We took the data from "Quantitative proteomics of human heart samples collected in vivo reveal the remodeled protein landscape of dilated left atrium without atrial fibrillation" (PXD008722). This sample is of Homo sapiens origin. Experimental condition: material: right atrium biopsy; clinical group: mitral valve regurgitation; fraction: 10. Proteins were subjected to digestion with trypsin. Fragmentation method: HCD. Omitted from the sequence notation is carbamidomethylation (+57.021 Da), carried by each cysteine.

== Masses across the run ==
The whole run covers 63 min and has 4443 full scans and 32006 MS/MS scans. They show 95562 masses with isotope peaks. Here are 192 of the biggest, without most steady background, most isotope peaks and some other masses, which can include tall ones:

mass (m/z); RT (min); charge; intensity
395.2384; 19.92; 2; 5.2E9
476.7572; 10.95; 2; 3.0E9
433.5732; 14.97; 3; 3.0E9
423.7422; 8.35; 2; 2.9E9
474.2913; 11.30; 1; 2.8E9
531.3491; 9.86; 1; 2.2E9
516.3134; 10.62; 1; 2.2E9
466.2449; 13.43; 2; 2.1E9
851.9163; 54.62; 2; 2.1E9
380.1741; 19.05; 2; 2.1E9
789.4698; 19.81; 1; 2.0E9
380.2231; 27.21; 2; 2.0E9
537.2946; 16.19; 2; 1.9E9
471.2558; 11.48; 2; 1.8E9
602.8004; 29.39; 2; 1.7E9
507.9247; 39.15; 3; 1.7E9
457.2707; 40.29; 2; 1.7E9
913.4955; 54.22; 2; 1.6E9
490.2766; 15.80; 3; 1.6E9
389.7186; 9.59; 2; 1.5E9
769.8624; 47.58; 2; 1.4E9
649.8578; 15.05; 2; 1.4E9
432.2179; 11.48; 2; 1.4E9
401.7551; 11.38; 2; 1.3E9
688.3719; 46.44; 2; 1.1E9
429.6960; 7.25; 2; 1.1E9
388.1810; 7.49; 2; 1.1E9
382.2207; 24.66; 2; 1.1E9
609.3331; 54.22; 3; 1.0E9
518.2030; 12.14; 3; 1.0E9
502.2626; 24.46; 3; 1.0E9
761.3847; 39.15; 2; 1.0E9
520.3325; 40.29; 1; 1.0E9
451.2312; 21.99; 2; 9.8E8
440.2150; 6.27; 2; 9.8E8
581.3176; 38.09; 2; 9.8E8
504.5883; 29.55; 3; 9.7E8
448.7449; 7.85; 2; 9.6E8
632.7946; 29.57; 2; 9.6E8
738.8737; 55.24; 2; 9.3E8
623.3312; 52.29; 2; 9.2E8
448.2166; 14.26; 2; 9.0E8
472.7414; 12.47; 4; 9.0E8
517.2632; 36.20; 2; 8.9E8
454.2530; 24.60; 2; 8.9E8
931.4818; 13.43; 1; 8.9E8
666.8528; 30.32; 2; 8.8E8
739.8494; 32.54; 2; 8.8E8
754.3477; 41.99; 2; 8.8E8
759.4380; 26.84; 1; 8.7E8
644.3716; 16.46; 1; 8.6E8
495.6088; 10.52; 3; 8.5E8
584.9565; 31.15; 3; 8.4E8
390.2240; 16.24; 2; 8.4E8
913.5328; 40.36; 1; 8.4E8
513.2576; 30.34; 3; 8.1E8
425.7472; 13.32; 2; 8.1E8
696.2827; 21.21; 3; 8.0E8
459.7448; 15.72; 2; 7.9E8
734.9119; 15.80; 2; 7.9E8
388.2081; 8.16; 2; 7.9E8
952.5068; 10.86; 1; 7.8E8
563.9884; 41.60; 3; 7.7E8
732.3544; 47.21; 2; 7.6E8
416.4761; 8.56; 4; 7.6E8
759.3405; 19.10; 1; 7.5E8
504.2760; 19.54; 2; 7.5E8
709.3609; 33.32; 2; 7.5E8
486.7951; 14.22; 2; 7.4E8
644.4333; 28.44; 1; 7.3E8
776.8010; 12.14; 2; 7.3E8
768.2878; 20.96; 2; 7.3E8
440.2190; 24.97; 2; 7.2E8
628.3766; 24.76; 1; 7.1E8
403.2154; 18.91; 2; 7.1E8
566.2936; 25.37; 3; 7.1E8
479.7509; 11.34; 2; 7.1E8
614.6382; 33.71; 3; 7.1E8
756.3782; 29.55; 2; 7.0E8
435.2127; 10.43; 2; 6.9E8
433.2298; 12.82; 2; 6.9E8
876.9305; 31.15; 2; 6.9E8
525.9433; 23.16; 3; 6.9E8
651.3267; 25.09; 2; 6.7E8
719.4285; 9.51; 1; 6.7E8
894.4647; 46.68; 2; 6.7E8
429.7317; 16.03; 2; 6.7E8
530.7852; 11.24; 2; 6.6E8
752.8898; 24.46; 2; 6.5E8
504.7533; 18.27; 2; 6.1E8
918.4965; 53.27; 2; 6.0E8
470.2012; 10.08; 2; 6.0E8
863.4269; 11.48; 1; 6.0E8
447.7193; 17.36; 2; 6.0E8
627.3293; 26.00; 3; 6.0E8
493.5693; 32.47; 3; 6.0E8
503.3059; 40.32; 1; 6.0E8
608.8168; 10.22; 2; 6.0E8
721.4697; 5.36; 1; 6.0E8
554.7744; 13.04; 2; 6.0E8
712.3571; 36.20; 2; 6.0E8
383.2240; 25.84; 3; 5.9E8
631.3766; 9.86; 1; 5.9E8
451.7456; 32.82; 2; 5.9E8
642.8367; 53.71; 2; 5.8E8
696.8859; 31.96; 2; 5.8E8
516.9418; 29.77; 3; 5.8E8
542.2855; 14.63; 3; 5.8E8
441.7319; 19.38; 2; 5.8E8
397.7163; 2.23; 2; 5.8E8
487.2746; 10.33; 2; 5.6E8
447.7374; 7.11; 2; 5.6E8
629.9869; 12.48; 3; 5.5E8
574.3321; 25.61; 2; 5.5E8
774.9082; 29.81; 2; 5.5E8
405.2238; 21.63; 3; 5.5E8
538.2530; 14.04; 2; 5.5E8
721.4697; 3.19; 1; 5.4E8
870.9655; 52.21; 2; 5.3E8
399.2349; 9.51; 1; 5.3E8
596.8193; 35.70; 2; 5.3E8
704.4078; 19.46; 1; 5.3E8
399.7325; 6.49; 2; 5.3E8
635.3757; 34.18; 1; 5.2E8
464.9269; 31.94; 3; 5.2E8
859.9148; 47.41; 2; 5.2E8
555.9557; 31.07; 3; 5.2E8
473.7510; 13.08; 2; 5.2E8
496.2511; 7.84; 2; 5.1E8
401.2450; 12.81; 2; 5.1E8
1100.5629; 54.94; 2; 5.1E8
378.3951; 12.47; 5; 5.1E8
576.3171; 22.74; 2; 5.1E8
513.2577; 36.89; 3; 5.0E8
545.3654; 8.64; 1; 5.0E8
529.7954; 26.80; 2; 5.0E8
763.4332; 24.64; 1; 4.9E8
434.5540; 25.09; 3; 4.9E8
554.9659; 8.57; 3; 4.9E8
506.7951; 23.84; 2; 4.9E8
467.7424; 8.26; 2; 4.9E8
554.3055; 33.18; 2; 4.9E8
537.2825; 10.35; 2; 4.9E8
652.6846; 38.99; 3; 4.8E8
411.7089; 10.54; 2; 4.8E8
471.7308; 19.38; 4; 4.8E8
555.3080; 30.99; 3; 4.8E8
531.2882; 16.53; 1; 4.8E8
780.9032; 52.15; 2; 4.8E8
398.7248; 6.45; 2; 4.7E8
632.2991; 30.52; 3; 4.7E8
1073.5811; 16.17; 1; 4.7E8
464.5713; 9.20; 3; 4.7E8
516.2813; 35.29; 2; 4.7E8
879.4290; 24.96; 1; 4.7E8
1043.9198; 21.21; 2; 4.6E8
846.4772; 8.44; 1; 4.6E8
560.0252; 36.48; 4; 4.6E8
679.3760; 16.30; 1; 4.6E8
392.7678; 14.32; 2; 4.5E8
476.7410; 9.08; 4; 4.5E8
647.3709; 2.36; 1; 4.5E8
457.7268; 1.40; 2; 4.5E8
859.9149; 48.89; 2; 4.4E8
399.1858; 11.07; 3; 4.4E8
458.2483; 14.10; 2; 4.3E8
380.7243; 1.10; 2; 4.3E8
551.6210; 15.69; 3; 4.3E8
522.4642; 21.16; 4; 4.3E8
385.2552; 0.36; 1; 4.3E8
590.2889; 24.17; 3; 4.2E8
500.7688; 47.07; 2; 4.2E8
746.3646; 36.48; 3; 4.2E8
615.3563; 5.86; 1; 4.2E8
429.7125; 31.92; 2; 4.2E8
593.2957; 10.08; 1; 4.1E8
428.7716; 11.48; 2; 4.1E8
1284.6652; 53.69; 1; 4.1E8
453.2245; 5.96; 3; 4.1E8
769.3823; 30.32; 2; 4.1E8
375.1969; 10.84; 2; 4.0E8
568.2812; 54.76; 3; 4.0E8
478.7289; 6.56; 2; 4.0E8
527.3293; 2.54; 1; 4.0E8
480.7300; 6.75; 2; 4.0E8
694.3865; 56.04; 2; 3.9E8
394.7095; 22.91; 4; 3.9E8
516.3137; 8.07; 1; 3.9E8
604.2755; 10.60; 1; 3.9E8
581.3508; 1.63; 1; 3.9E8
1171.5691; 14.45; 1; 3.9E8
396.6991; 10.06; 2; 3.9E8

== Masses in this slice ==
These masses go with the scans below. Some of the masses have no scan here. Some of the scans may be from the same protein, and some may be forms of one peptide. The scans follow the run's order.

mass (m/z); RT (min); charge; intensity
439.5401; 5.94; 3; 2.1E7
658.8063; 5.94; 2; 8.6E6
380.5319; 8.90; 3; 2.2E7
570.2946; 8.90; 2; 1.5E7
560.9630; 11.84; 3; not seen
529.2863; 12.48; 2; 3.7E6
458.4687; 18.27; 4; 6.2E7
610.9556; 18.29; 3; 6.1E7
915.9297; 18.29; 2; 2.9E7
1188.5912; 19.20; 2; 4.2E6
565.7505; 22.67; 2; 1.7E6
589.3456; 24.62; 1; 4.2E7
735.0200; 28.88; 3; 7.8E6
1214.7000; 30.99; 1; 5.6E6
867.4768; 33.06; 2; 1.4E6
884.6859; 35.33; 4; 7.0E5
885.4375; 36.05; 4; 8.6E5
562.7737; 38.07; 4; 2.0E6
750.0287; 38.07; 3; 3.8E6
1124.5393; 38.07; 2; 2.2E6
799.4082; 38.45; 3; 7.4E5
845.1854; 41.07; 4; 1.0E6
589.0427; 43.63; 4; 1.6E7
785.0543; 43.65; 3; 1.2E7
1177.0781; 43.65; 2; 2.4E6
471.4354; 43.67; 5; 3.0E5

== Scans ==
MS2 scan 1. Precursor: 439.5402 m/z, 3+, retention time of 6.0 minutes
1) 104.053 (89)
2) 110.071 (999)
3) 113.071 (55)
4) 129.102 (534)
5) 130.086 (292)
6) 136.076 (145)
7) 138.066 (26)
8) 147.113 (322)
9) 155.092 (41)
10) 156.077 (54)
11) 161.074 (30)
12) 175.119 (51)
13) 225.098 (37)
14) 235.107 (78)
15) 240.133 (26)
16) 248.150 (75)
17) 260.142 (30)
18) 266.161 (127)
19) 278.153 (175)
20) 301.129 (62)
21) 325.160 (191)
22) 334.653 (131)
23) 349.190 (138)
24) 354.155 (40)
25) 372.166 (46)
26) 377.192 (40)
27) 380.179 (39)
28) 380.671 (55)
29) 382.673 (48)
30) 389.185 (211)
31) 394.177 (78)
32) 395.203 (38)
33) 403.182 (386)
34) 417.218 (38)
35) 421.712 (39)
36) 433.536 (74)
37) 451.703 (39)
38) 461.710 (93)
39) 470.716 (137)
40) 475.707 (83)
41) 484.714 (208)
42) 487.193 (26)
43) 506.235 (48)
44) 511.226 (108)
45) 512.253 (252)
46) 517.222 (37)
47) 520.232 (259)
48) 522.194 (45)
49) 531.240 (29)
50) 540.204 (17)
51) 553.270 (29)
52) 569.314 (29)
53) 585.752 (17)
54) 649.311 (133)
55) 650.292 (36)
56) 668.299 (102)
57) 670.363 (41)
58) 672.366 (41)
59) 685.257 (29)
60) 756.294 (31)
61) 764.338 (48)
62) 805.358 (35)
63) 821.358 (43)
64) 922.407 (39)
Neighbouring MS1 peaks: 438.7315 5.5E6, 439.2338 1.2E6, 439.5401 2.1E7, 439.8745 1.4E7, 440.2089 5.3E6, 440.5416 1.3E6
Peak identities:
m/z 147.113: y1+ +K
m/z 278.153: y2+ +M
m/z 349.190: y3+ +A
m/z 512.253: y4+ +Y
m/z 649.311: y5+ +H
m/z 325.160: y5++
m/z 764.338: y6+ +N[Deamidated]
m/z 382.673: y6++
m/z 821.358: y7+ +G
m/z 922.407: y8+ +T
m/z 461.710: y8++
m/z 266.161: b2+ +HK
m/z 395.203: b3+ +E
m/z 553.270: b5+ +TG
m/z 668.299: b6+ +N[Deamidated]
m/z 334.653: b6++
m/z 805.358: b7+ +H
m/z 403.182: b7++
m/z 484.714: b8++ +Y
m/z 520.232: b9++ +A
m/z 585.752: b10++ +M
m/z 129.102: y1-H2O+
m/z 130.086: y1-NH3+
m/z 260.142: y2-H2O+
m/z 517.222: y9-H2O++
m/z 248.150: b2-H2O+
m/z 377.192: b3-H2O+
m/z 650.292: b6-H2O+
m/z 394.177: b7-H2O++
m/z 475.707: b8-H2O++
m/z 511.226: b9-H2O++
m/z 433.536: precursor-H2O+++
m/z 235.107: int. YA
m/z 301.129: int. HY
m/z 372.166: int. HYA
m/z 487.193: int. N[Deamidated]HYA
m/z 104.053: imm(M)
m/z 110.071: imm(H)
m/z 136.076: imm(Y)
Shortlist:
* HKETGN[Deamidated]HYAMK (0.99)
From: cAMP-dependent protein kinase catalytic subunit alpha (PRKACA, P17612)

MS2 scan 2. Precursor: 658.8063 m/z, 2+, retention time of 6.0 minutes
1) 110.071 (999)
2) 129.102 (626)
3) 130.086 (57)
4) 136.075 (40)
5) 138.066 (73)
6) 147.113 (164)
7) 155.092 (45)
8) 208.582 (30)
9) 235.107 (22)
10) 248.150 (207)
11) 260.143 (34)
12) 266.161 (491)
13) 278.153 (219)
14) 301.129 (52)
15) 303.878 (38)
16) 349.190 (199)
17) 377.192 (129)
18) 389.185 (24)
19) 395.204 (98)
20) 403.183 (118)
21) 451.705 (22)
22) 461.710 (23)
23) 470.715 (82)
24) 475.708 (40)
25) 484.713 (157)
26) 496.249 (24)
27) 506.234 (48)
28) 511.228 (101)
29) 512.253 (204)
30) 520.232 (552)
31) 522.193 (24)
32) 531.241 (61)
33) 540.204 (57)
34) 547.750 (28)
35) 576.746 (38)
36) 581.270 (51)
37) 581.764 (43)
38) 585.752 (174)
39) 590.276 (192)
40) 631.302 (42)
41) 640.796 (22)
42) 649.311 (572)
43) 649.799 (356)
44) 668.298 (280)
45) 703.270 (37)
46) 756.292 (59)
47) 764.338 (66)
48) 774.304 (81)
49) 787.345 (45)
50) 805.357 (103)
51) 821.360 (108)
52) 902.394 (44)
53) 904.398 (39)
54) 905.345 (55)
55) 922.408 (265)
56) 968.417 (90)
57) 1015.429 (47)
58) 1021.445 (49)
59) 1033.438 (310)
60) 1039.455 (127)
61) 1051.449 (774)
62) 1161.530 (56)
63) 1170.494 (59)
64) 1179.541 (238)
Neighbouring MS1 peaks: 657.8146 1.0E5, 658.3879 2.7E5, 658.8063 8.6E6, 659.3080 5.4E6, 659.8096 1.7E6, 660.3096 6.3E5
Same neutral mass as scan 1, at another charge and at about the same time. Recurring here: that scan's y2+, y3+, y4+, y5+, y6+, y7+, y8+ and y8++.
Peak identities:
m/z 147.113: y1+ +K
m/z 278.153: y2+ +M
m/z 349.190: y3+ +A
m/z 512.253: y4+ +Y
m/z 649.311: y5+ +H
m/z 764.338: y6+ +N[Deamidated]
m/z 821.360: y7+ +G
m/z 922.408: y8+ +T
m/z 461.710: y8++
m/z 1051.449: y9+ +E
m/z 1179.541: y10+ +K
m/z 590.276: y10++
m/z 266.161: b2+ +HK
m/z 395.204: b3+ +E
m/z 496.249: b4+ +T
m/z 668.298: b6+ +GN[Deamidated]
m/z 805.357: b7+ +H
m/z 403.183: b7++
m/z 968.417: b8+ +Y
m/z 484.713: b8++
m/z 1039.455: b9+ +A
m/z 520.232: b9++
m/z 1170.494: b10+ +M
m/z 585.752: b10++
m/z 129.102: y1-H2O+
m/z 130.086: y1-NH3+
m/z 260.143: y2-H2O+
m/z 904.398: y8-H2O+
m/z 1033.438: y9-H2O+
m/z 1161.530: y10-H2O+
m/z 581.270: y10-H2O++
m/z 581.764: y10-NH3++
m/z 248.150: b2-H2O+
m/z 377.192: b3-H2O+
m/z 787.345: b7-H2O+
m/z 475.708: b8-H2O++
m/z 1021.445: b9-H2O+
m/z 511.228: b9-H2O++
m/z 576.746: b10-H2O++
m/z 649.799: precursor-H2O++
m/z 235.107: int. YA
m/z 301.129: int. HY
m/z 110.071: imm(H)
m/z 136.075: imm(Y)
Shortlist:
* HKETGN[Deamidated]HYAMK (0.99)
From: cAMP-dependent protein kinase catalytic subunit alpha (PRKACA, P17612)

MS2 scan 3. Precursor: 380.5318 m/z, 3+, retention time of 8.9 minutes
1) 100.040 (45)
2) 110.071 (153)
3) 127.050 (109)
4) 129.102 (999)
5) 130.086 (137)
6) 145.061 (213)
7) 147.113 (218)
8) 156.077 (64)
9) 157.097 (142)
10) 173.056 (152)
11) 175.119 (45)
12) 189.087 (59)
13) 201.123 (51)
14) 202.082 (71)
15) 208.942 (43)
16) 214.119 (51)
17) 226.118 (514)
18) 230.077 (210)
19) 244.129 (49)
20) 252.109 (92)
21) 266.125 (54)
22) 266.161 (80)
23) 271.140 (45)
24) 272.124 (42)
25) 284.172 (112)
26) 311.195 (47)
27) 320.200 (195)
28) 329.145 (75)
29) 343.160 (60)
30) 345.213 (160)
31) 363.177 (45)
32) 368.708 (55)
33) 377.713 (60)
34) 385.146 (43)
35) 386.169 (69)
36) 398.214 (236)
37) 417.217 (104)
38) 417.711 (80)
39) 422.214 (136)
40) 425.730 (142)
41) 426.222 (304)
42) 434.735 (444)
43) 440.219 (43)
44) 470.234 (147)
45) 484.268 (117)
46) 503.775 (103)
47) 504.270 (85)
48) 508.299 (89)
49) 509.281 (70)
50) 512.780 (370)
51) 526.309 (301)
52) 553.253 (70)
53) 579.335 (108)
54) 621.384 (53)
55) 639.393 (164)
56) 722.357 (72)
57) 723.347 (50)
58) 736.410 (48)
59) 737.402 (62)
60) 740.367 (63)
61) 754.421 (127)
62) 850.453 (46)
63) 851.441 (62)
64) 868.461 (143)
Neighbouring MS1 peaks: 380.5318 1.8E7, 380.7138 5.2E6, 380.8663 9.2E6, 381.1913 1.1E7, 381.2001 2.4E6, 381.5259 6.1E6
Peak identities:
m/z 147.113: y1+ +K
m/z 284.172: y2+ +H
m/z 398.214: y3+ +N
m/z 526.309: y4+ +K
m/z 639.393: y5+ +I
m/z 320.200: y5++
m/z 754.421: y6+ +D
m/z 377.713: y6++
m/z 868.461: y7+ +N
m/z 434.735: y7++
m/z 484.268: y8++ +V
m/z 512.780: y9++ +G
m/z 173.056: b2+ +N[Deamidated]G
m/z 272.124: b3+ +V
m/z 386.169: b4+ +N
m/z 129.102: y1-H2O+
m/z 130.086: y1-NH3+
m/z 266.161: y2-H2O+
m/z 508.299: y4-H2O+
m/z 509.281: y4-NH3+
m/z 736.410: y6-H2O+
m/z 368.708: y6-H2O++
m/z 850.453: y7-H2O+
m/z 851.441: y7-NH3+
m/z 425.730: y7-H2O++
m/z 426.222: y7-NH3++
m/z 503.775: y9-H2O++
m/z 504.270: y9-NH3++
m/z 363.177: b7-NH3++
m/z 145.061: a2+
m/z 244.129: a3+
m/z 157.097: int. GV
m/z 202.082: int. ND-CO
m/z 214.119: int. VN
m/z 230.077: int. ND
m/z 252.109: int. NH
m/z 271.140: int. GVN
m/z 329.145: int. VND
m/z 343.160: int. NDI
m/z 110.071: imm(H)
Shortlist:
* N[Deamidated]GVNDIKNHK (0.99)
From: cAMP-dependent protein kinase catalytic subunit alpha (PRKACA, P17612)

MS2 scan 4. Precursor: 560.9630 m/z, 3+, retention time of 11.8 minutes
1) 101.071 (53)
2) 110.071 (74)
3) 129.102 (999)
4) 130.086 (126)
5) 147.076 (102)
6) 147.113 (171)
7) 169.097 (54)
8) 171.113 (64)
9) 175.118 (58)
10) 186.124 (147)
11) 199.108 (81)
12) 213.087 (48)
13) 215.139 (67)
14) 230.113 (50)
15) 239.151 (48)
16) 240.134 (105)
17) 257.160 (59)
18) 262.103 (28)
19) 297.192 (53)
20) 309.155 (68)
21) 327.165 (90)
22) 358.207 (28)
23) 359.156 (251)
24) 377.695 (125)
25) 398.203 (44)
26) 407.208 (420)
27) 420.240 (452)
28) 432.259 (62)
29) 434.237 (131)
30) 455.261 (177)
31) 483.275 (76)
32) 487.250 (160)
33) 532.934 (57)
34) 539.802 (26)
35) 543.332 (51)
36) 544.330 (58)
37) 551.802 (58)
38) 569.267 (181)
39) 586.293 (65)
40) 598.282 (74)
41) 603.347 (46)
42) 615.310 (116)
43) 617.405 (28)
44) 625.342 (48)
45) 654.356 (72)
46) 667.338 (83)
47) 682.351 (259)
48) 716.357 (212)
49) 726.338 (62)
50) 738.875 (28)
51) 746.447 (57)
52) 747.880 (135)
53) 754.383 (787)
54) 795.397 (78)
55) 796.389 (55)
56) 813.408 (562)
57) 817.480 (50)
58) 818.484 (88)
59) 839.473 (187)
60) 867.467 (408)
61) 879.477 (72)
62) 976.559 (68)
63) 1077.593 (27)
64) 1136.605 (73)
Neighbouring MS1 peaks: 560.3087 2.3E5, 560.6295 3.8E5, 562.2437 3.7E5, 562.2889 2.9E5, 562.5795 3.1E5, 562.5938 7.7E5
Peak identities:
m/z 147.076: y1+ +Q
m/z 262.103: y2+ +D
m/z 359.156: y3+ +P
m/z 487.250: y4+ +K
m/z 615.310: y5+ +Q
m/z 716.357: y6+ +T
m/z 813.408: y7+ +P
m/z 407.208: y7++
m/z 747.880: y13++
m/z 186.124: b2+ +GK
m/z 625.342: b6+
m/z 754.383: b7+ +E
m/z 377.695: b7++
m/z 867.467: b8+ +I
m/z 434.237: b8++
m/z 598.282: y5-NH3+
m/z 795.397: y7-H2O+
m/z 796.389: y7-NH3+
m/z 398.203: y7-H2O++
m/z 738.875: y13-H2O++
m/z 169.097: b2-NH3+
m/z 839.473: a8+
m/z 171.113: int. PT-CO
m/z 199.108: int. PT
m/z 213.087: int. PD
m/z 230.113: int. TQ
m/z 257.160: int. QK
m/z 309.155: int. PTQ-H2O
m/z 327.165: int. PTQ
m/z 358.207: int. TQK
m/z 455.261: int. PTQK
m/z 569.267: int. PRGEE
m/z 667.338: int. PTQKPD
m/z 682.351: int. PRGEEI
m/z 101.071: imm(Q)
Shortlist:
* GKPRGEEIPTQKPDQ via the M+1 peak (0.99)
From: cGMP-inhibited 3',5'-cyclic phosphodiesterase 3A (PDE3A, Q14432)

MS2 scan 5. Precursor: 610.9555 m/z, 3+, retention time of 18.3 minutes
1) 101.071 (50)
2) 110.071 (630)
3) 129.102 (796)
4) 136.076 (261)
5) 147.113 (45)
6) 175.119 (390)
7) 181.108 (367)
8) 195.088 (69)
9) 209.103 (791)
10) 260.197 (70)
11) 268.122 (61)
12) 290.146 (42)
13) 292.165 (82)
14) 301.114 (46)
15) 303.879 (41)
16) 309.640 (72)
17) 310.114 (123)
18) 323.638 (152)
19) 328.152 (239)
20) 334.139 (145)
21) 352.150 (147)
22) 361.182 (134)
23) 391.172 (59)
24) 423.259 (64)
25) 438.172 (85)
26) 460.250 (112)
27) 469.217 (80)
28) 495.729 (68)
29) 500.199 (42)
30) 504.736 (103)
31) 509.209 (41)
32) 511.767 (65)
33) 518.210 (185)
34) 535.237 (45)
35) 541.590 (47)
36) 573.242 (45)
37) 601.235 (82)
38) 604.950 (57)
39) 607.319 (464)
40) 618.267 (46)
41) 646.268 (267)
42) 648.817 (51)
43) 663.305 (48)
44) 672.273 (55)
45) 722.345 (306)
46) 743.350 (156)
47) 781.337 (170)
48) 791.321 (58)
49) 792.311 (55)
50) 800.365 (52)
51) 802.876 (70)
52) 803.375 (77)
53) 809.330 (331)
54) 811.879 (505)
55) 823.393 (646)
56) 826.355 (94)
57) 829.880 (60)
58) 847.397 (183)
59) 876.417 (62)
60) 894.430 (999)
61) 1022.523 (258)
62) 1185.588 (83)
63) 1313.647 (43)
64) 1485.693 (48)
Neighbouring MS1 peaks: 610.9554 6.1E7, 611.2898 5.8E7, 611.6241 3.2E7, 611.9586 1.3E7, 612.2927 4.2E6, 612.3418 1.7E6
Peak identities:
m/z 175.119: y1+ +R
m/z 290.146: y2+ +D
m/z 361.182: y3+ +A
m/z 460.250: y4+ +V
m/z 607.319: y5+ +F
m/z 722.345: y6+ +D
m/z 823.393: y7+ +T
m/z 894.430: y8+ +A
m/z 1022.523: y9+ +K
m/z 511.767: y9++
m/z 1185.588: y10+ +Y
m/z 1313.647: y11+ +Q
m/z 1485.693: y13+ +GD
m/z 743.350: y13++
m/z 811.879: y14++ +H
m/z 541.590: y14+++
m/z 847.397: y15++ +A
m/z 209.103: b2+ +HA
m/z 518.210: b5+ +HGD
m/z 646.268: b6+ +Q
m/z 323.638: b6++
m/z 809.330: b7+ +Y
m/z 469.217: b8++ +K
m/z 504.736: b9++ +A
m/z 876.417: y8-H2O+
m/z 648.817: y11-NH3++
m/z 802.876: y14-H2O++
m/z 328.152: b3-H2O+
m/z 500.199: b5-H2O+
m/z 791.321: b7-H2O+
m/z 792.311: b7-NH3+
m/z 495.729: b9-H2O++
m/z 181.108: a2+
m/z 781.337: a7+
m/z 604.950: precursor-H2O+++
m/z 195.088: int. HG
m/z 292.165: int. YK
m/z 301.114: int. GDQ
m/z 310.114: int. HGD
m/z 438.172: int. HGDQ
m/z 101.071: imm(Q)
m/z 110.071: imm(H)
m/z 136.076: imm(Y)
m/z 803.375: y14-H2O++ isotope
Shortlist:
* HAHGDQYKATDFVADR (0.99)
From: Isocitrate dehydrogenase [NADP], mitochondrial (IDH2, P48735)

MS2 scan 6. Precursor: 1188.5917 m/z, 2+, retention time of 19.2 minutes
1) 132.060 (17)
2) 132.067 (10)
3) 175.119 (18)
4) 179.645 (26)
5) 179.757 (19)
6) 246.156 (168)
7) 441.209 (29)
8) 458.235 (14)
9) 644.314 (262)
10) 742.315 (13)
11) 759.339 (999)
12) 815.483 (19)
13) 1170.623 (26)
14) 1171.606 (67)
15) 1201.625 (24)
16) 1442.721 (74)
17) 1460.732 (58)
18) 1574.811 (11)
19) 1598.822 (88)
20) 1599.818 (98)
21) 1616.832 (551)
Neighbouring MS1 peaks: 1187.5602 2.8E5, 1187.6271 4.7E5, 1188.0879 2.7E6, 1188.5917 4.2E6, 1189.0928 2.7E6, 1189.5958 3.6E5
Peak identities: none
Shortlist: no peptide assigned

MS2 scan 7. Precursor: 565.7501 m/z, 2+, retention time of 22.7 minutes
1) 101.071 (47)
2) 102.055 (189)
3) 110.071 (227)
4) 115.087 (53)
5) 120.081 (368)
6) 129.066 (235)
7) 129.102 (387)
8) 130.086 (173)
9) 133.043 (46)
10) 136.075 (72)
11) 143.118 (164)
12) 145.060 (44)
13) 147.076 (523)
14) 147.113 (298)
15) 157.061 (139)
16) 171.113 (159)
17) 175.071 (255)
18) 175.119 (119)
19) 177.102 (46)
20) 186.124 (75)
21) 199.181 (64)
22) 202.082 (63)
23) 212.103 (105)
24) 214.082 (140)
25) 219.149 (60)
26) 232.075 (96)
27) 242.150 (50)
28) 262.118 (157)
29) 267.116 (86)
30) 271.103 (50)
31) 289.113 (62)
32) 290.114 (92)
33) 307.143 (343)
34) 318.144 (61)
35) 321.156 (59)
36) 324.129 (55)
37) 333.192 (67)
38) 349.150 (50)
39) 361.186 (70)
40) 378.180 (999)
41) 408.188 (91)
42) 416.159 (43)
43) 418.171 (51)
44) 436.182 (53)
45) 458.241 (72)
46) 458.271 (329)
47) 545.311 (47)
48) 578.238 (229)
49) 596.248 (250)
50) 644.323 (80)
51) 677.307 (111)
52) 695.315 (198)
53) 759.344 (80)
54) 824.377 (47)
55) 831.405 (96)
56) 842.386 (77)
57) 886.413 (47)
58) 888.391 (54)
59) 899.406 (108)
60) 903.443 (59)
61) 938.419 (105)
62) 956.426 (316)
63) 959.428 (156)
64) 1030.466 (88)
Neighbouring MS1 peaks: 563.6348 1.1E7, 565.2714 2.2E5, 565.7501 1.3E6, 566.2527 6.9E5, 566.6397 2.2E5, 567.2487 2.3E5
Peak identities:
m/z 147.113: y1+ +K
m/z 307.143: y2+ +C
m/z 378.180: y3+ +A
m/z 596.248: y4+ +W[Dioxidation]
m/z 695.315: y5+ +V
m/z 842.386: y6+ +F
m/z 899.406: y7+ +G
m/z 956.426: y8+ +G
m/z 175.071: b2+ +SS
m/z 289.113: b4+ +GG
m/z 436.182: b5+ +F
m/z 129.102: y1-H2O+
m/z 130.086: y1-NH3+
m/z 290.114: y2-NH3+
m/z 578.238: y4-H2O+
m/z 157.061: b2-H2O+
m/z 214.082: b3-H2O+
m/z 271.103: b4-H2O+
m/z 418.171: b5-H2O+
m/z 147.076: a2+
m/z 408.188: a5+
m/z 145.060: int. SG
m/z 202.082: int. SGG
m/z 232.075: int. AC
m/z 262.118: int. GGF
m/z 318.144: int. VW[Dioxidation]
m/z 349.150: int. SGGF
m/z 361.186: int. GGFV
m/z 120.081: imm(F)
m/z 133.043: imm(C(cam))
Shortlist:
* SSGGFVW[Dioxidation]ACK (0.90)
From: Isocitrate dehydrogenase [NADP], mitochondrial (IDH2, P48735)

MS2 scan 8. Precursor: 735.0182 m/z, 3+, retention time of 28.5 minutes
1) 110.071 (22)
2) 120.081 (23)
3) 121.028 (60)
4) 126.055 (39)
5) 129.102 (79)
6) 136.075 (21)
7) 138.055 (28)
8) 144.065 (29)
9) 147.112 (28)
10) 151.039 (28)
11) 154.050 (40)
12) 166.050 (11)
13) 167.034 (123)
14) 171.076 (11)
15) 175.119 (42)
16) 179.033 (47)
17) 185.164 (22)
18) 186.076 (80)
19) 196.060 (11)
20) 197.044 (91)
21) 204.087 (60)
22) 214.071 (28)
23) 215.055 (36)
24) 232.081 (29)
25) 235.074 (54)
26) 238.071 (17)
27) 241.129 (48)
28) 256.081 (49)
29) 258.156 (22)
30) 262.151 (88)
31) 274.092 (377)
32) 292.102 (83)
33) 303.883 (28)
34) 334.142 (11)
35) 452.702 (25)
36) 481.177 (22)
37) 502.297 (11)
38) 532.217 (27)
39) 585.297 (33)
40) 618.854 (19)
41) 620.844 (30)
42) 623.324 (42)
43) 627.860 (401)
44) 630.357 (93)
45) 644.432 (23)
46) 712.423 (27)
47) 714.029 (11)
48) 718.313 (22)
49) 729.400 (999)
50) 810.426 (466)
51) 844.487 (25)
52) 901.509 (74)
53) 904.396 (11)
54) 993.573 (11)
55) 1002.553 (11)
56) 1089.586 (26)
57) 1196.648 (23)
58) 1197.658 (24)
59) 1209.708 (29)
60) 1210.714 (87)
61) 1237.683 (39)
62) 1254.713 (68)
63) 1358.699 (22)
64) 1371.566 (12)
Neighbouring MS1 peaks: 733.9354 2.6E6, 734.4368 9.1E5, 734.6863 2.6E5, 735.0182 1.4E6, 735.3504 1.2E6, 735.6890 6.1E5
Peak identities:
m/z 147.112: y1+ +K
m/z 502.297: y5+
m/z 630.357: y7+ +GA
m/z 844.487: y9+ +LT
m/z 901.509: y10+ +G
m/z 1002.553: y11+ +T
m/z 1089.586: y12+ +S
m/z 235.074: b2+ +SM[Oxidation]
m/z 334.142: b3+ +V
m/z 481.177: b4+ +M[Oxidation]
m/z 129.102: y1-H2O+
m/z 171.076: b2-CH4SO+
Shortlist:
* SM[Oxidation]VM[Oxidation]GTKDTMSTGLTGAANVAK (0.85)
* SM[Oxidation]VMGTKDTM[Oxidation]STGLTGAANVAK (0.05)
Positional isomers that this scan does not fully resolve.
From: Perilipin-4 (PLIN4, Q96Q06)

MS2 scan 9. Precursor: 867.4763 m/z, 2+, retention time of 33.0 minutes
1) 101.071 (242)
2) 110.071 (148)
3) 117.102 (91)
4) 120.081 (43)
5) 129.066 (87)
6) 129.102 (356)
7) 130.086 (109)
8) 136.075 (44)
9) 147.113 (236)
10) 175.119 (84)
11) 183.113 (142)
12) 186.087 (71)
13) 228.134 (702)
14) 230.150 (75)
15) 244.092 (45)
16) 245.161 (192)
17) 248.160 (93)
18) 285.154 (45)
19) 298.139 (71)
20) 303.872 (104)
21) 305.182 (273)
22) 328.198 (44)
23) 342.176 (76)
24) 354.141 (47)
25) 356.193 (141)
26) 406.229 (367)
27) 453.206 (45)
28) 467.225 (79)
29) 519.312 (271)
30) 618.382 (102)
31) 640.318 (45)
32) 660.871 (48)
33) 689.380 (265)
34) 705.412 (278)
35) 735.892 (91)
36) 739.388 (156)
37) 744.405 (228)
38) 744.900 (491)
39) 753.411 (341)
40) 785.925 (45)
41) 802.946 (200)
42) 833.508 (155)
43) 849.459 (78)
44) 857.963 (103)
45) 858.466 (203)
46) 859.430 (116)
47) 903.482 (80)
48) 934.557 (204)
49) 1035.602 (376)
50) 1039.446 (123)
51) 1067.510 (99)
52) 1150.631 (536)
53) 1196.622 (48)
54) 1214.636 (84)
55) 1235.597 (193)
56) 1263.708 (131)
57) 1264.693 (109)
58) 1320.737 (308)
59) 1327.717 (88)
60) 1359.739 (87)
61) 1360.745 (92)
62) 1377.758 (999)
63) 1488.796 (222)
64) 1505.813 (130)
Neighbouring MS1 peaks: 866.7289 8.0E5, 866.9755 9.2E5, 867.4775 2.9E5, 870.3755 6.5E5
Peak identities:
m/z 147.113: y1+ +K
m/z 248.160: y2+ +T
m/z 305.182: y3+ +G
m/z 406.229: y4+ +T
m/z 519.312: y5+ +L
m/z 618.382: y6+ +V
m/z 705.412: y7+ +S
m/z 833.508: y8+ +K
m/z 934.557: y9+ +T
m/z 1035.602: y10+ +T
m/z 1150.631: y11+ +D
m/z 1263.708: y12+ +L
m/z 1320.737: y13+ +G
m/z 660.871: y13++
m/z 1377.758: y14+ +G
m/z 689.380: y14++
m/z 1505.813: y15+ +Q
m/z 753.411: y15++
m/z 802.946: y16++ +V
m/z 129.066: b2+ +GA
m/z 228.134: b3+ +V
m/z 356.193: b4+ +Q
m/z 1214.636: b13+
m/z 1327.717: b14+ +L
m/z 129.102: y1-H2O+
m/z 130.086: y1-NH3+
m/z 230.150: y2-H2O+
m/z 1359.739: y14-H2O+
m/z 1488.796: y15-NH3+
m/z 744.405: y15-H2O++
m/z 744.900: y15-NH3++
m/z 453.206: b6-NH3+
m/z 1196.622: b13-H2O+
m/z 101.071: a2+
m/z 328.198: a4+
m/z 857.963: precursor-H2O++
m/z 858.466: precursor-NH3++
m/z 186.087: int. QG
m/z 285.154: int. VQG
m/z 342.176: int. VQGG
m/z 1360.745: y14-H2O+ isotope
Shortlist:
* GAVQGGLDTTKSVLTGTK via the M+1 peak (0.99)
From: Perilipin-4 (PLIN4, Q96Q06)

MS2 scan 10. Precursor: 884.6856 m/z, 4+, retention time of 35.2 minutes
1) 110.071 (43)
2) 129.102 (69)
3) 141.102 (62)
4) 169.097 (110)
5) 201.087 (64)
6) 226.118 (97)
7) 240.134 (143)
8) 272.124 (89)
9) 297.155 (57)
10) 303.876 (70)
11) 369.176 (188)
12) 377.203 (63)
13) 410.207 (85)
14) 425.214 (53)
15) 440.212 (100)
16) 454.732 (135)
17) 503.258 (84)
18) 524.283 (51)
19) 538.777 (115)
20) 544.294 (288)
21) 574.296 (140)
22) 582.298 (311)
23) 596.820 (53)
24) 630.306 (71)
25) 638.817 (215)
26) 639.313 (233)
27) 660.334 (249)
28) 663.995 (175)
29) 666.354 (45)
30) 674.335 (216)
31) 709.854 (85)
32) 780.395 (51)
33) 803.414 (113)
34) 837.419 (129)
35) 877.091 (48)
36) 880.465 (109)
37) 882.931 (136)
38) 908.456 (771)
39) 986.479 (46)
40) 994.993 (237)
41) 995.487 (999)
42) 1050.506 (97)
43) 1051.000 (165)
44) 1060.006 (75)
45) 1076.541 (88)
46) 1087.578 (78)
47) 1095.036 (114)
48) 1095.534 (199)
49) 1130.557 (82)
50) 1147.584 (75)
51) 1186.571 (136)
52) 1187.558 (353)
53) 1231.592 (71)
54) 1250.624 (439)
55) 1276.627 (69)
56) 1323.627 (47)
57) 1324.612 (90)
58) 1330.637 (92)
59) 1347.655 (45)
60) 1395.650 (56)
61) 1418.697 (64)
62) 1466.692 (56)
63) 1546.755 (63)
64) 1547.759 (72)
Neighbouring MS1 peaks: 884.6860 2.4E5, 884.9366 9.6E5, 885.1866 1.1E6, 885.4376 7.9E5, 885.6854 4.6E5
Peak identities:
m/z 377.203: y3+ +TEK
m/z 660.334: y5+ +PW
m/z 1187.558: y10+
m/z 1324.612: y11+ +H
m/z 1395.650: y12+ +A
m/z 1466.692: y13+ +A
m/z 882.931: y16++ +AQV
m/z 995.487: y18++ +PQ
m/z 663.995: y18+++
m/z 1095.036: y20++ +AQ
m/z 1130.557: y21++ +A
m/z 582.298: b6+
m/z 780.395: b8+ +PT
m/z 837.419: b9+ +G
m/z 908.456: b10+ +A
m/z 454.732: b10++
m/z 503.258: b11++ +P
m/z 1076.541: b12+ +A
m/z 538.777: b12++
m/z 1147.584: b13+ +A
m/z 574.296: b13++
m/z 1276.627: b14+ +E
m/z 638.817: b14++
m/z 1347.655: b15+ +A
m/z 674.335: b15++
m/z 1418.697: b16+ +A
m/z 709.854: b16++
m/z 1546.755: b17+ +Q
m/z 129.102: y1-H2O+
m/z 1547.759: y14-H2O+
m/z 986.479: y18-H2O++
m/z 1050.506: y19-H2O++
m/z 1051.000: y19-NH3++
m/z 410.207: b9-H2O++
m/z 630.306: b14-NH3++
m/z 1330.637: b15-NH3+
m/z 880.465: a10+
m/z 141.102: int. PA-CO
m/z 169.097: int. PA
m/z 201.087: int. AE
m/z 226.118: int. QP
m/z 240.134: int. PAA
m/z 272.124: int. AAE
m/z 297.155: int. AQP
m/z 369.176: int. PAAE
m/z 425.214: int. AQPQ
m/z 440.212: int. PAAEA
m/z 524.283: int. PQAQV
m/z 110.071: imm(H)
m/z 639.313: b14++ isotope
m/z 1095.534: y20++ isotope
Shortlist:
* ARPAADPTGAPAAEAAQPQAQVAAHPEQ[Deamidated]TAPWTEK (0.90)
From: Perilipin-4 (PLIN4, Q96Q06)

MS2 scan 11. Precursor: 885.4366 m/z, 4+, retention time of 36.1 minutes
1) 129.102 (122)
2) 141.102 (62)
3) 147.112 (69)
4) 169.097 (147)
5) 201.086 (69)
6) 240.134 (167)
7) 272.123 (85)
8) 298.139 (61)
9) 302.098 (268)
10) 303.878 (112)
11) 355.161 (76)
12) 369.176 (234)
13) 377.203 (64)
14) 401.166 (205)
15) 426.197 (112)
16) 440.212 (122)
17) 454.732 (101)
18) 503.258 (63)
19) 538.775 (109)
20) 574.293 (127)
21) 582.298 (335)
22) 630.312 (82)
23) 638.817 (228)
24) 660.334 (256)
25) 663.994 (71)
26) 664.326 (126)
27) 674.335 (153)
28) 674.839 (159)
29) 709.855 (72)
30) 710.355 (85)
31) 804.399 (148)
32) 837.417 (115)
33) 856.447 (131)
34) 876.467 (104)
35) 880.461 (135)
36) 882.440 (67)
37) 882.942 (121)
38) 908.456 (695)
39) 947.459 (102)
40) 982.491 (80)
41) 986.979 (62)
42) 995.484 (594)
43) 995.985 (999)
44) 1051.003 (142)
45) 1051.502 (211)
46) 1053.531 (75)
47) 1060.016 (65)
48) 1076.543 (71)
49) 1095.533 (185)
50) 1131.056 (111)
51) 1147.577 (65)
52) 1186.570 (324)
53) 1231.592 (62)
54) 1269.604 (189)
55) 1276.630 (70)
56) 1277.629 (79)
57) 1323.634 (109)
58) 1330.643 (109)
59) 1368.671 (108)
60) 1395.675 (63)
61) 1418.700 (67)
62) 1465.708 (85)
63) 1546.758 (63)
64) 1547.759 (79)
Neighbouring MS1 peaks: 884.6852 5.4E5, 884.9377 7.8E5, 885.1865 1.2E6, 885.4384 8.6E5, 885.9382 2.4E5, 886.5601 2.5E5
Peak identities: none
Shortlist: no confident match

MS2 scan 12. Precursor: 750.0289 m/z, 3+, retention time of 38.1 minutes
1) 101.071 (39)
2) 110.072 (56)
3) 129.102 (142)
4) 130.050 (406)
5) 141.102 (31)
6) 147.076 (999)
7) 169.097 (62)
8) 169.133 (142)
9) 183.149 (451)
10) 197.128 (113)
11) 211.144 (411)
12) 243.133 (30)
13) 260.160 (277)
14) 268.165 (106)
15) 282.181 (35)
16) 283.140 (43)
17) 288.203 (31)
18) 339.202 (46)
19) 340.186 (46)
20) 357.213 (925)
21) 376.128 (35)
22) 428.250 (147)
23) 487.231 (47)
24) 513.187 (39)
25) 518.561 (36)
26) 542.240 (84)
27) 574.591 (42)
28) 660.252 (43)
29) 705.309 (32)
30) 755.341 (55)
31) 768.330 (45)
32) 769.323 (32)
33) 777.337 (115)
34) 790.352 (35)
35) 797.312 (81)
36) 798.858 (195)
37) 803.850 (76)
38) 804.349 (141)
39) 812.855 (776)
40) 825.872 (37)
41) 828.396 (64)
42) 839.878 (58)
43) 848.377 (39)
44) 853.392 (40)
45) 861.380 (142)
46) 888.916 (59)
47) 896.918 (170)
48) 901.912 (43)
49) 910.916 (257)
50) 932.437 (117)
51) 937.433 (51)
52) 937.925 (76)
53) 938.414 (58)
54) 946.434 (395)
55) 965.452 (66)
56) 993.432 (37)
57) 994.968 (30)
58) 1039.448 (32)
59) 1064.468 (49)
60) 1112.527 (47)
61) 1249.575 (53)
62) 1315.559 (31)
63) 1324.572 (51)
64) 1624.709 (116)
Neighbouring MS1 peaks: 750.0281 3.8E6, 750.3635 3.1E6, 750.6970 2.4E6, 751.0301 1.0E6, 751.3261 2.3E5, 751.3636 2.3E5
Peak identities:
m/z 147.076: y1+ +Q
m/z 260.160: y2+ +L
m/z 357.213: y3+ +P
m/z 428.250: y4+ +A
m/z 487.231: b4+
m/z 828.396: b7+ +QNV
m/z 965.452: b8+ +H
m/z 1112.527: b9+ +F
m/z 1249.575: b10+ +H
m/z 705.309: b11++ +C
m/z 777.337: b13++ +SG
m/z 1624.709: b14+ +A
m/z 812.855: b14++
m/z 861.380: b15++ +P
m/z 910.916: b16++ +V
m/z 946.434: b17++ +A
m/z 994.968: b18++ +P
m/z 130.050: y1-NH3+
m/z 243.133: y2-NH3+
m/z 339.202: y3-H2O+
m/z 340.186: y3-NH3+
m/z 283.140: b3-H2O+
m/z 768.330: b13-H2O++
m/z 803.850: b14-H2O++
m/z 804.349: b14-NH3++
m/z 901.912: b16-H2O++
m/z 937.433: b17-H2O++
m/z 937.925: b17-NH3++
m/z 141.102: int. AP-CO
m/z 169.097: int. AP
m/z 169.133: int. PV-CO
m/z 183.149: int. PL-CO
m/z 197.128: int. PV
m/z 211.144: int. PL
m/z 268.165: int. APV
m/z 282.181: int. APL
m/z 376.128: int. CSGA
m/z 101.071: imm(Q)
m/z 110.072: imm(H)
Shortlist:
* DGKWQNVHFHCSGAPVAPLQ (0.99)
From: Calcium/calmodulin-dependent protein kinase type II subunit beta (CAMK2B, Q13554)

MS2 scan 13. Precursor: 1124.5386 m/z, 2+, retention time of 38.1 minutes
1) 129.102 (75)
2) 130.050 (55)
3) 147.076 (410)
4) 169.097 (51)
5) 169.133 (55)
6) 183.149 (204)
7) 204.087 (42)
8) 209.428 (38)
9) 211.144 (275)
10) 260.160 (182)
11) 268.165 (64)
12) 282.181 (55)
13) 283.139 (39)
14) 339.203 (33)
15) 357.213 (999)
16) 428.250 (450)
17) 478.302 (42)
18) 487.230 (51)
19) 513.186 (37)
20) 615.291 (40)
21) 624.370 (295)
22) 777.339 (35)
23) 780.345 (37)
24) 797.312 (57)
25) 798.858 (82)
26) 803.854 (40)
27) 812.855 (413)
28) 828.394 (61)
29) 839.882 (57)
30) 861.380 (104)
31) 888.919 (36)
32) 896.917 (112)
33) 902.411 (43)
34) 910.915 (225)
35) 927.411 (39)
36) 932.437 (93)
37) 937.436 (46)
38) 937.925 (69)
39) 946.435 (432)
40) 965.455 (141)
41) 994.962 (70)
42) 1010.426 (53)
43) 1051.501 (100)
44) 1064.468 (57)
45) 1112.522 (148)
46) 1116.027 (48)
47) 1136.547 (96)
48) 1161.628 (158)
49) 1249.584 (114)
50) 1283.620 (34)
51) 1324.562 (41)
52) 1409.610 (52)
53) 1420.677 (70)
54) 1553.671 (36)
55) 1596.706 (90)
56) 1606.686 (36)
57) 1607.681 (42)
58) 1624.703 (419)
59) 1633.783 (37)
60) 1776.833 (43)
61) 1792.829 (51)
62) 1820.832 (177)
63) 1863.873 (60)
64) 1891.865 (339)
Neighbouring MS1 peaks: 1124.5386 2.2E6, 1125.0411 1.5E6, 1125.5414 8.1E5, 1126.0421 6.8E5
The same neutral mass as scan 12, at another charge and at about the same time. Shared peaks include scan 12's b15++, b16++, b17++, b18++, y1+, y2+, y3+ and y4+.
Peak identities:
m/z 147.076: y1+ +Q
m/z 260.160: y2+ +L
m/z 357.213: y3+ +P
m/z 428.250: y4+ +A
m/z 624.370: y6+ +PV
m/z 1136.547: y11+
m/z 1283.620: y12+ +F
m/z 1420.677: y13+ +H
m/z 1633.783: y15+ +NV
m/z 487.230: b4+
m/z 615.291: b5+ +Q
m/z 828.394: b7+ +NV
m/z 965.455: b8+ +H
m/z 1112.522: b9+ +F
m/z 1249.584: b10+ +H
m/z 1409.610: b11+ +C
m/z 1553.671: b13+ +SG
m/z 777.339: b13++
m/z 1624.703: b14+ +A
m/z 812.855: b14++
m/z 861.380: b15++ +P
m/z 1820.832: b16+ +V
m/z 910.915: b16++
m/z 1891.865: b17+ +A
m/z 946.435: b17++
m/z 994.962: b18++ +P
m/z 1051.501: b19++ +L
m/z 130.050: y1-NH3+
m/z 339.203: y3-H2O+
m/z 283.139: b3-H2O+
m/z 1606.686: b14-H2O+
m/z 1607.681: b14-NH3+
m/z 803.854: b14-H2O++
m/z 902.411: b16-NH3++
m/z 937.436: b17-H2O++
m/z 937.925: b17-NH3++
m/z 1596.706: a14+
m/z 1792.829: a16+
m/z 1863.873: a17+
m/z 1116.027: precursor-NH3++
m/z 169.097: int. AP
m/z 183.149: int. PL-CO
m/z 211.144: int. PL
m/z 268.165: int. APV
m/z 282.181: int. APL
m/z 478.302: int. PVAPL
Shortlist:
* DGKWQNVHFHCSGAPVAPLQ (0.99)
From: Calcium/calmodulin-dependent protein kinase type II subunit beta (CAMK2B, Q13554)

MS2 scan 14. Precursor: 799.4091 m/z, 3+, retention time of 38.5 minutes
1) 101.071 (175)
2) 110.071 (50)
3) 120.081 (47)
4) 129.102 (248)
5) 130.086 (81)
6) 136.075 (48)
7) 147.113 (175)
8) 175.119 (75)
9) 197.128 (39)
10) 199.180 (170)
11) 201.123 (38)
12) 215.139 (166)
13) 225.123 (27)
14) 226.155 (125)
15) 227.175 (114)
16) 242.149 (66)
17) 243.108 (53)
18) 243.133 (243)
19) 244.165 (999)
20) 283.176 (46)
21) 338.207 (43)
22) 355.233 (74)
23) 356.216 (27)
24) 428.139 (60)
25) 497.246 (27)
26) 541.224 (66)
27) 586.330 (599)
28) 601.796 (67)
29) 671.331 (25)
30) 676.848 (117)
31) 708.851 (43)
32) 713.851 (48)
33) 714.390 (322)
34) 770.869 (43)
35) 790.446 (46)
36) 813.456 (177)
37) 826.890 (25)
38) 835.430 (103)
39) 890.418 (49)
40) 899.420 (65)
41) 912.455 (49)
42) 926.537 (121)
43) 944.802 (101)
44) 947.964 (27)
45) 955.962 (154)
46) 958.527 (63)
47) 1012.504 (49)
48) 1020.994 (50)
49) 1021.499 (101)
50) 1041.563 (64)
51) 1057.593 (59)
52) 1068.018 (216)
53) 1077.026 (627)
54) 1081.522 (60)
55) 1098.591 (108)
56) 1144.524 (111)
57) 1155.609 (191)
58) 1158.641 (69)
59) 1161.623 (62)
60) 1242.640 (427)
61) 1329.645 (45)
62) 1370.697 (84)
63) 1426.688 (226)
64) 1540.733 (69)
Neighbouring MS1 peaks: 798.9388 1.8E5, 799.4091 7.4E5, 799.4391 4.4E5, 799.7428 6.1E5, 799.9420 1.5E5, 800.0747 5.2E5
Peak identities:
m/z 147.113: y1+ +K
m/z 244.165: y2+ +P
m/z 835.430: y15++
m/z 1020.994: y18++ +EQN
m/z 243.133: b2+ +EL
m/z 356.216: b3+ +L
m/z 1077.026: b19++
m/z 129.102: y1-H2O+
m/z 130.086: y1-NH3+
m/z 226.155: y2-H2O+
m/z 947.964: y17-NH3++
m/z 225.123: b2-H2O+
m/z 338.207: b3-H2O+
m/z 1068.018: b19-H2O++
m/z 215.139: a2+
m/z 283.176: int. PGK
m/z 101.071: imm(Q)
m/z 120.081: imm(F)
m/z 1021.499: y18++ isotope
Shortlist:
* ELLEQNPGKFEELERAPGDPK (0.90)
From: TBC1 domain family member 10B (TBC1D10B, Q4KMP7)

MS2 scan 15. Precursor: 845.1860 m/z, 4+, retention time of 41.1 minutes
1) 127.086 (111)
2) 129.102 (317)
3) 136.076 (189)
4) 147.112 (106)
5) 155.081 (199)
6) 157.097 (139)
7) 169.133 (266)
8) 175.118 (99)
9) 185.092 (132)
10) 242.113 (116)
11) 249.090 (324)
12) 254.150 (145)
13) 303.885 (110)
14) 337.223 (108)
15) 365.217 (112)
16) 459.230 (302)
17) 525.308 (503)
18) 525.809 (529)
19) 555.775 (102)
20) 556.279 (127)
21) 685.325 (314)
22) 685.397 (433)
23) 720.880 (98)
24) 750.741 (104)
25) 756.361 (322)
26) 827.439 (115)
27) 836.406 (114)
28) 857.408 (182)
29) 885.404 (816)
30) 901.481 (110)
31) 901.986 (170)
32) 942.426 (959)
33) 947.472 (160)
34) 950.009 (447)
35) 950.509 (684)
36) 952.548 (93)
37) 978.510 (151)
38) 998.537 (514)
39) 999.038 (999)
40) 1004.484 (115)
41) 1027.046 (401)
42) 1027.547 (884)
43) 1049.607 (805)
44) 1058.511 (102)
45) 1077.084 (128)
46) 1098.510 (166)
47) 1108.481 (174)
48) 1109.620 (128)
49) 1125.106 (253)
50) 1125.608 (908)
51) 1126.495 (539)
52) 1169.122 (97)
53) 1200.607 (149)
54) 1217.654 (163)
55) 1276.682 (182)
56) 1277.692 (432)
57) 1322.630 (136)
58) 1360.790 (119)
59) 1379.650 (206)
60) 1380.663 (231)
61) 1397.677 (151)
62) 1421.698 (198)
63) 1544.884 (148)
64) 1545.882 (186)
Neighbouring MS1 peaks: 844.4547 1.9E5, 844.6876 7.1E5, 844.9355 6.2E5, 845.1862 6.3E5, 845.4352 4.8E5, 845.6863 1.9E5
Peak identities:
m/z 147.112: y1+ +K
m/z 685.397: y6+
m/z 952.548: y9+ +GPL
m/z 1049.607: y10+ +P
m/z 525.308: y10++
m/z 1360.790: y13+ +PTI
m/z 1544.884: y15+ +PS
m/z 901.481: y17++ +PC
m/z 950.009: y18++ +P
m/z 998.537: y19++ +P
m/z 1027.046: y20++ +G
m/z 1125.106: y22++ +PV
m/z 459.230: b5+
m/z 556.279: b6+ +P
m/z 685.325: b7+ +E
m/z 756.361: b8+ +A
m/z 885.404: b9+ +E
m/z 942.426: b10+ +G
m/z 1322.630: b14+
m/z 1379.650: b15+ +G
m/z 129.102: y1-H2O+
m/z 1098.510: b23-NH3++
m/z 857.408: a9+
m/z 127.086: int. GP-CO
m/z 155.081: int. GP
m/z 157.097: int. VG
m/z 185.092: int. PS
m/z 242.113: int. GPS
m/z 254.150: int. PVG
m/z 365.217: int. IPGP
m/z 525.809: y10++ isotope
m/z 901.986: y17++ isotope
m/z 950.509: y18++ isotope
m/z 999.038: y19++ isotope
m/z 1027.547: y20++ isotope
m/z 1125.608: y22++ isotope
m/z 1380.663: b15+ isotope
m/z 1545.882: y15+ isotope
Shortlist:
* RGSGTPEAEGPSPVGPPPCPSPTIPGPLPTPSRK via the M+3 peak (0.99)
From: Calcium/calmodulin-dependent protein kinase type II subunit beta (CAMK2B, Q13554)

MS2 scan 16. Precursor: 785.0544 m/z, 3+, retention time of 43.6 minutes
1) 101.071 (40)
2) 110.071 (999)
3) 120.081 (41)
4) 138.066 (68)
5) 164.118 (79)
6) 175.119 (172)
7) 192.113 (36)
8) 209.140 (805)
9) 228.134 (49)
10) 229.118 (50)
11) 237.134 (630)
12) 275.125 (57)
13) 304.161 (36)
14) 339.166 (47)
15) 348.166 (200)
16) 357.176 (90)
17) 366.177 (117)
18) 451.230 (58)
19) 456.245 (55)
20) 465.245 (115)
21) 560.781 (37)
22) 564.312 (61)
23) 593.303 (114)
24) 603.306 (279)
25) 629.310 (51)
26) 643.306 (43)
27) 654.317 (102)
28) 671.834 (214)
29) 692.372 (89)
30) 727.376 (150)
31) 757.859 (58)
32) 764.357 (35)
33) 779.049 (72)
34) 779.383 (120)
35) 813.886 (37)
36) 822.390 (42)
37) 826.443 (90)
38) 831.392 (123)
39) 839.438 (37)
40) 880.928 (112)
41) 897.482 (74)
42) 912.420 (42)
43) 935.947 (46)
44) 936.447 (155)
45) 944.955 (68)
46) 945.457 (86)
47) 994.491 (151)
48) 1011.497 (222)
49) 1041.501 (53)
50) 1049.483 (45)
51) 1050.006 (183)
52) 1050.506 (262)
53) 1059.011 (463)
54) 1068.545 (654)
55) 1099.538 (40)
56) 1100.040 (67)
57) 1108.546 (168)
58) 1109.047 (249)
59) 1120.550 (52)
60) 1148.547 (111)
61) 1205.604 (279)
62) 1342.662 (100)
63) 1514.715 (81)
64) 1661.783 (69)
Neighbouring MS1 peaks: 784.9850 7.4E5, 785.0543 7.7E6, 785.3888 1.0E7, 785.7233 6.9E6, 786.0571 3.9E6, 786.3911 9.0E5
Peak identities:
m/z 175.119: y1+ +R
m/z 304.161: y2+ +E
m/z 451.230: y3+ +F
m/z 564.312: y4+ +L
m/z 727.376: y5+ +Y
m/z 826.443: y6+ +V
m/z 897.482: y7+ +A
m/z 1068.545: y9+ +GN
m/z 1205.604: y10+ +H
m/z 603.306: y10++
m/z 1342.662: y11+ +H
m/z 671.834: y11++
m/z 1514.715: y13+ +GD
m/z 757.859: y13++
m/z 1661.783: y14+ +F
m/z 831.392: y14++
m/z 880.928: y15++ +V
m/z 944.955: y16++ +Q
m/z 994.491: y17++ +V
m/z 1059.011: y18++ +E
m/z 1108.546: y19++ +V
m/z 237.134: b2+ +HV
m/z 366.177: b3+ +E
m/z 465.245: b4+ +V
m/z 593.303: b5+ +Q
m/z 692.372: b6+ +V
m/z 839.438: b7+ +F
m/z 1011.497: b9+ +GD
m/z 1148.547: b10+ +H
m/z 643.306: b11++ +H
m/z 764.357: b14++ +GNA
m/z 813.886: b15++ +V
m/z 822.390: y14-H2O++
m/z 935.947: y16-H2O++
m/z 936.447: y16-NH3++
m/z 1050.006: y18-H2O++
m/z 1050.506: y18-NH3++
m/z 1099.538: y19-H2O++
m/z 1100.040: y19-NH3++
m/z 348.166: b3-H2O+
m/z 209.140: a2+
m/z 1120.550: a10+
m/z 779.049: precursor-H2O+++
m/z 779.383: precursor-NH3+++
m/z 228.134: int. VQ
m/z 229.118: int. VE
m/z 275.125: int. HH
m/z 339.166: int. EVQ-H2O
m/z 357.176: int. EVQ
m/z 456.245: int. VEVQ
m/z 101.071: imm(Q)
m/z 110.071: imm(H)
m/z 120.081: imm(F)
m/z 945.457: y16++ isotope
m/z 1109.047: y19++ isotope
Shortlist:
* HVEVQVFGDHHGNAVYLFER (0.99)
From: Methylcrotonoyl-CoA carboxylase subunit alpha, mitochondrial (MCCC1, Q96RQ3)

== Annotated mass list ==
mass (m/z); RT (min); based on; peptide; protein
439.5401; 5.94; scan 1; HKETGN[Deamidated]HYAMK; PRKACA
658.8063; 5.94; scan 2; HKETGN[Deamidated]HYAMK; PRKACA
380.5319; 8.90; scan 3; N[Deamidated]GVNDIKNHK; PRKACA
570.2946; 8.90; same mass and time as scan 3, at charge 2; N[Deamidated]GVNDIKNHK; PRKACA
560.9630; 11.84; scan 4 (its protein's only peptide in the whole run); GKPRGEEIPTQKPDQ via the M+1 peak; PDE3A (rests on one peptide)
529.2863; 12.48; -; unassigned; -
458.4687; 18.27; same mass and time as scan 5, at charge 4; HAHGDQYKATDFVADR; IDH2
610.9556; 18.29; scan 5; HAHGDQYKATDFVADR; IDH2
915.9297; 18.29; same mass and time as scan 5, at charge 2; HAHGDQYKATDFVADR; IDH2
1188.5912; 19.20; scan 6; unassigned; -
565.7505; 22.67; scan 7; SSGGFVW[Dioxidation]ACK; IDH2
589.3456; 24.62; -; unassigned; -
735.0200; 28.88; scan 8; SM[Oxidation]VM[Oxidation]GTKDTMSTGLTGAANVAK (site uncertain); PLIN4
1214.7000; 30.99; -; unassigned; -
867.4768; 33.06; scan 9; GAVQGGLDTTKSVLTGTK via the M+1 peak; PLIN4
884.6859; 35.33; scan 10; ARPAADPTGAPAAEAAQPQAQVAAHPEQ[Deamidated]TAPWTEK; PLIN4
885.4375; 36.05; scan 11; unassigned; -
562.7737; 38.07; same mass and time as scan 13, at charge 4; DGKWQNVHFHCSGAPVAPLQ; CAMK2B
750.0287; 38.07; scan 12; DGKWQNVHFHCSGAPVAPLQ; CAMK2B
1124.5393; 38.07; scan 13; DGKWQNVHFHCSGAPVAPLQ; CAMK2B
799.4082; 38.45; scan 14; ELLEQNPGKFEELERAPGDPK; TBC1D10B
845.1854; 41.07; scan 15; RGSGTPEAEGPSPVGPPPCPSPTIPGPLPTPSRK via the M+3 peak; CAMK2B
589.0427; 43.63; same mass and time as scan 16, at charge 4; HVEVQVFGDHHGNAVYLFER; MCCC1
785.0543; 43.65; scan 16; HVEVQVFGDHHGNAVYLFER; MCCC1
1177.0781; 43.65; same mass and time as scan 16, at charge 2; HVEVQVFGDHHGNAVYLFER; MCCC1
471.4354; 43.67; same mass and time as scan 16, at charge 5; HVEVQVFGDHHGNAVYLFER; MCCC1

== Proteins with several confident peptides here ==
- Scans 1, 2 and 3: 2 peptides of cAMP-dependent protein kinase catalytic subunit alpha (PRKACA, P17612). These scans cover residues 63-73 and 287-296 of its 351 residues.
- Scans 5 and 7: 2 peptides of Isocitrate dehydrogenase [NADP], mitochondrial (IDH2, P48735). These scans cover residues 173-188 and 300-309 of its 452 residues.
- Scans 8, 9 and 10: 3 peptides of Perilipin-4 (PLIN4, Q96Q06). These scans cover residues 45-79, 394-415 and 482-499 of its 1371 residues.
- Scans 12, 13 and 15: 2 peptides of Calcium/calmodulin-dependent protein kinase type II subunit beta (CAMK2B, Q13554). These scans cover residues 502-535 and 647-666 of its 666 residues.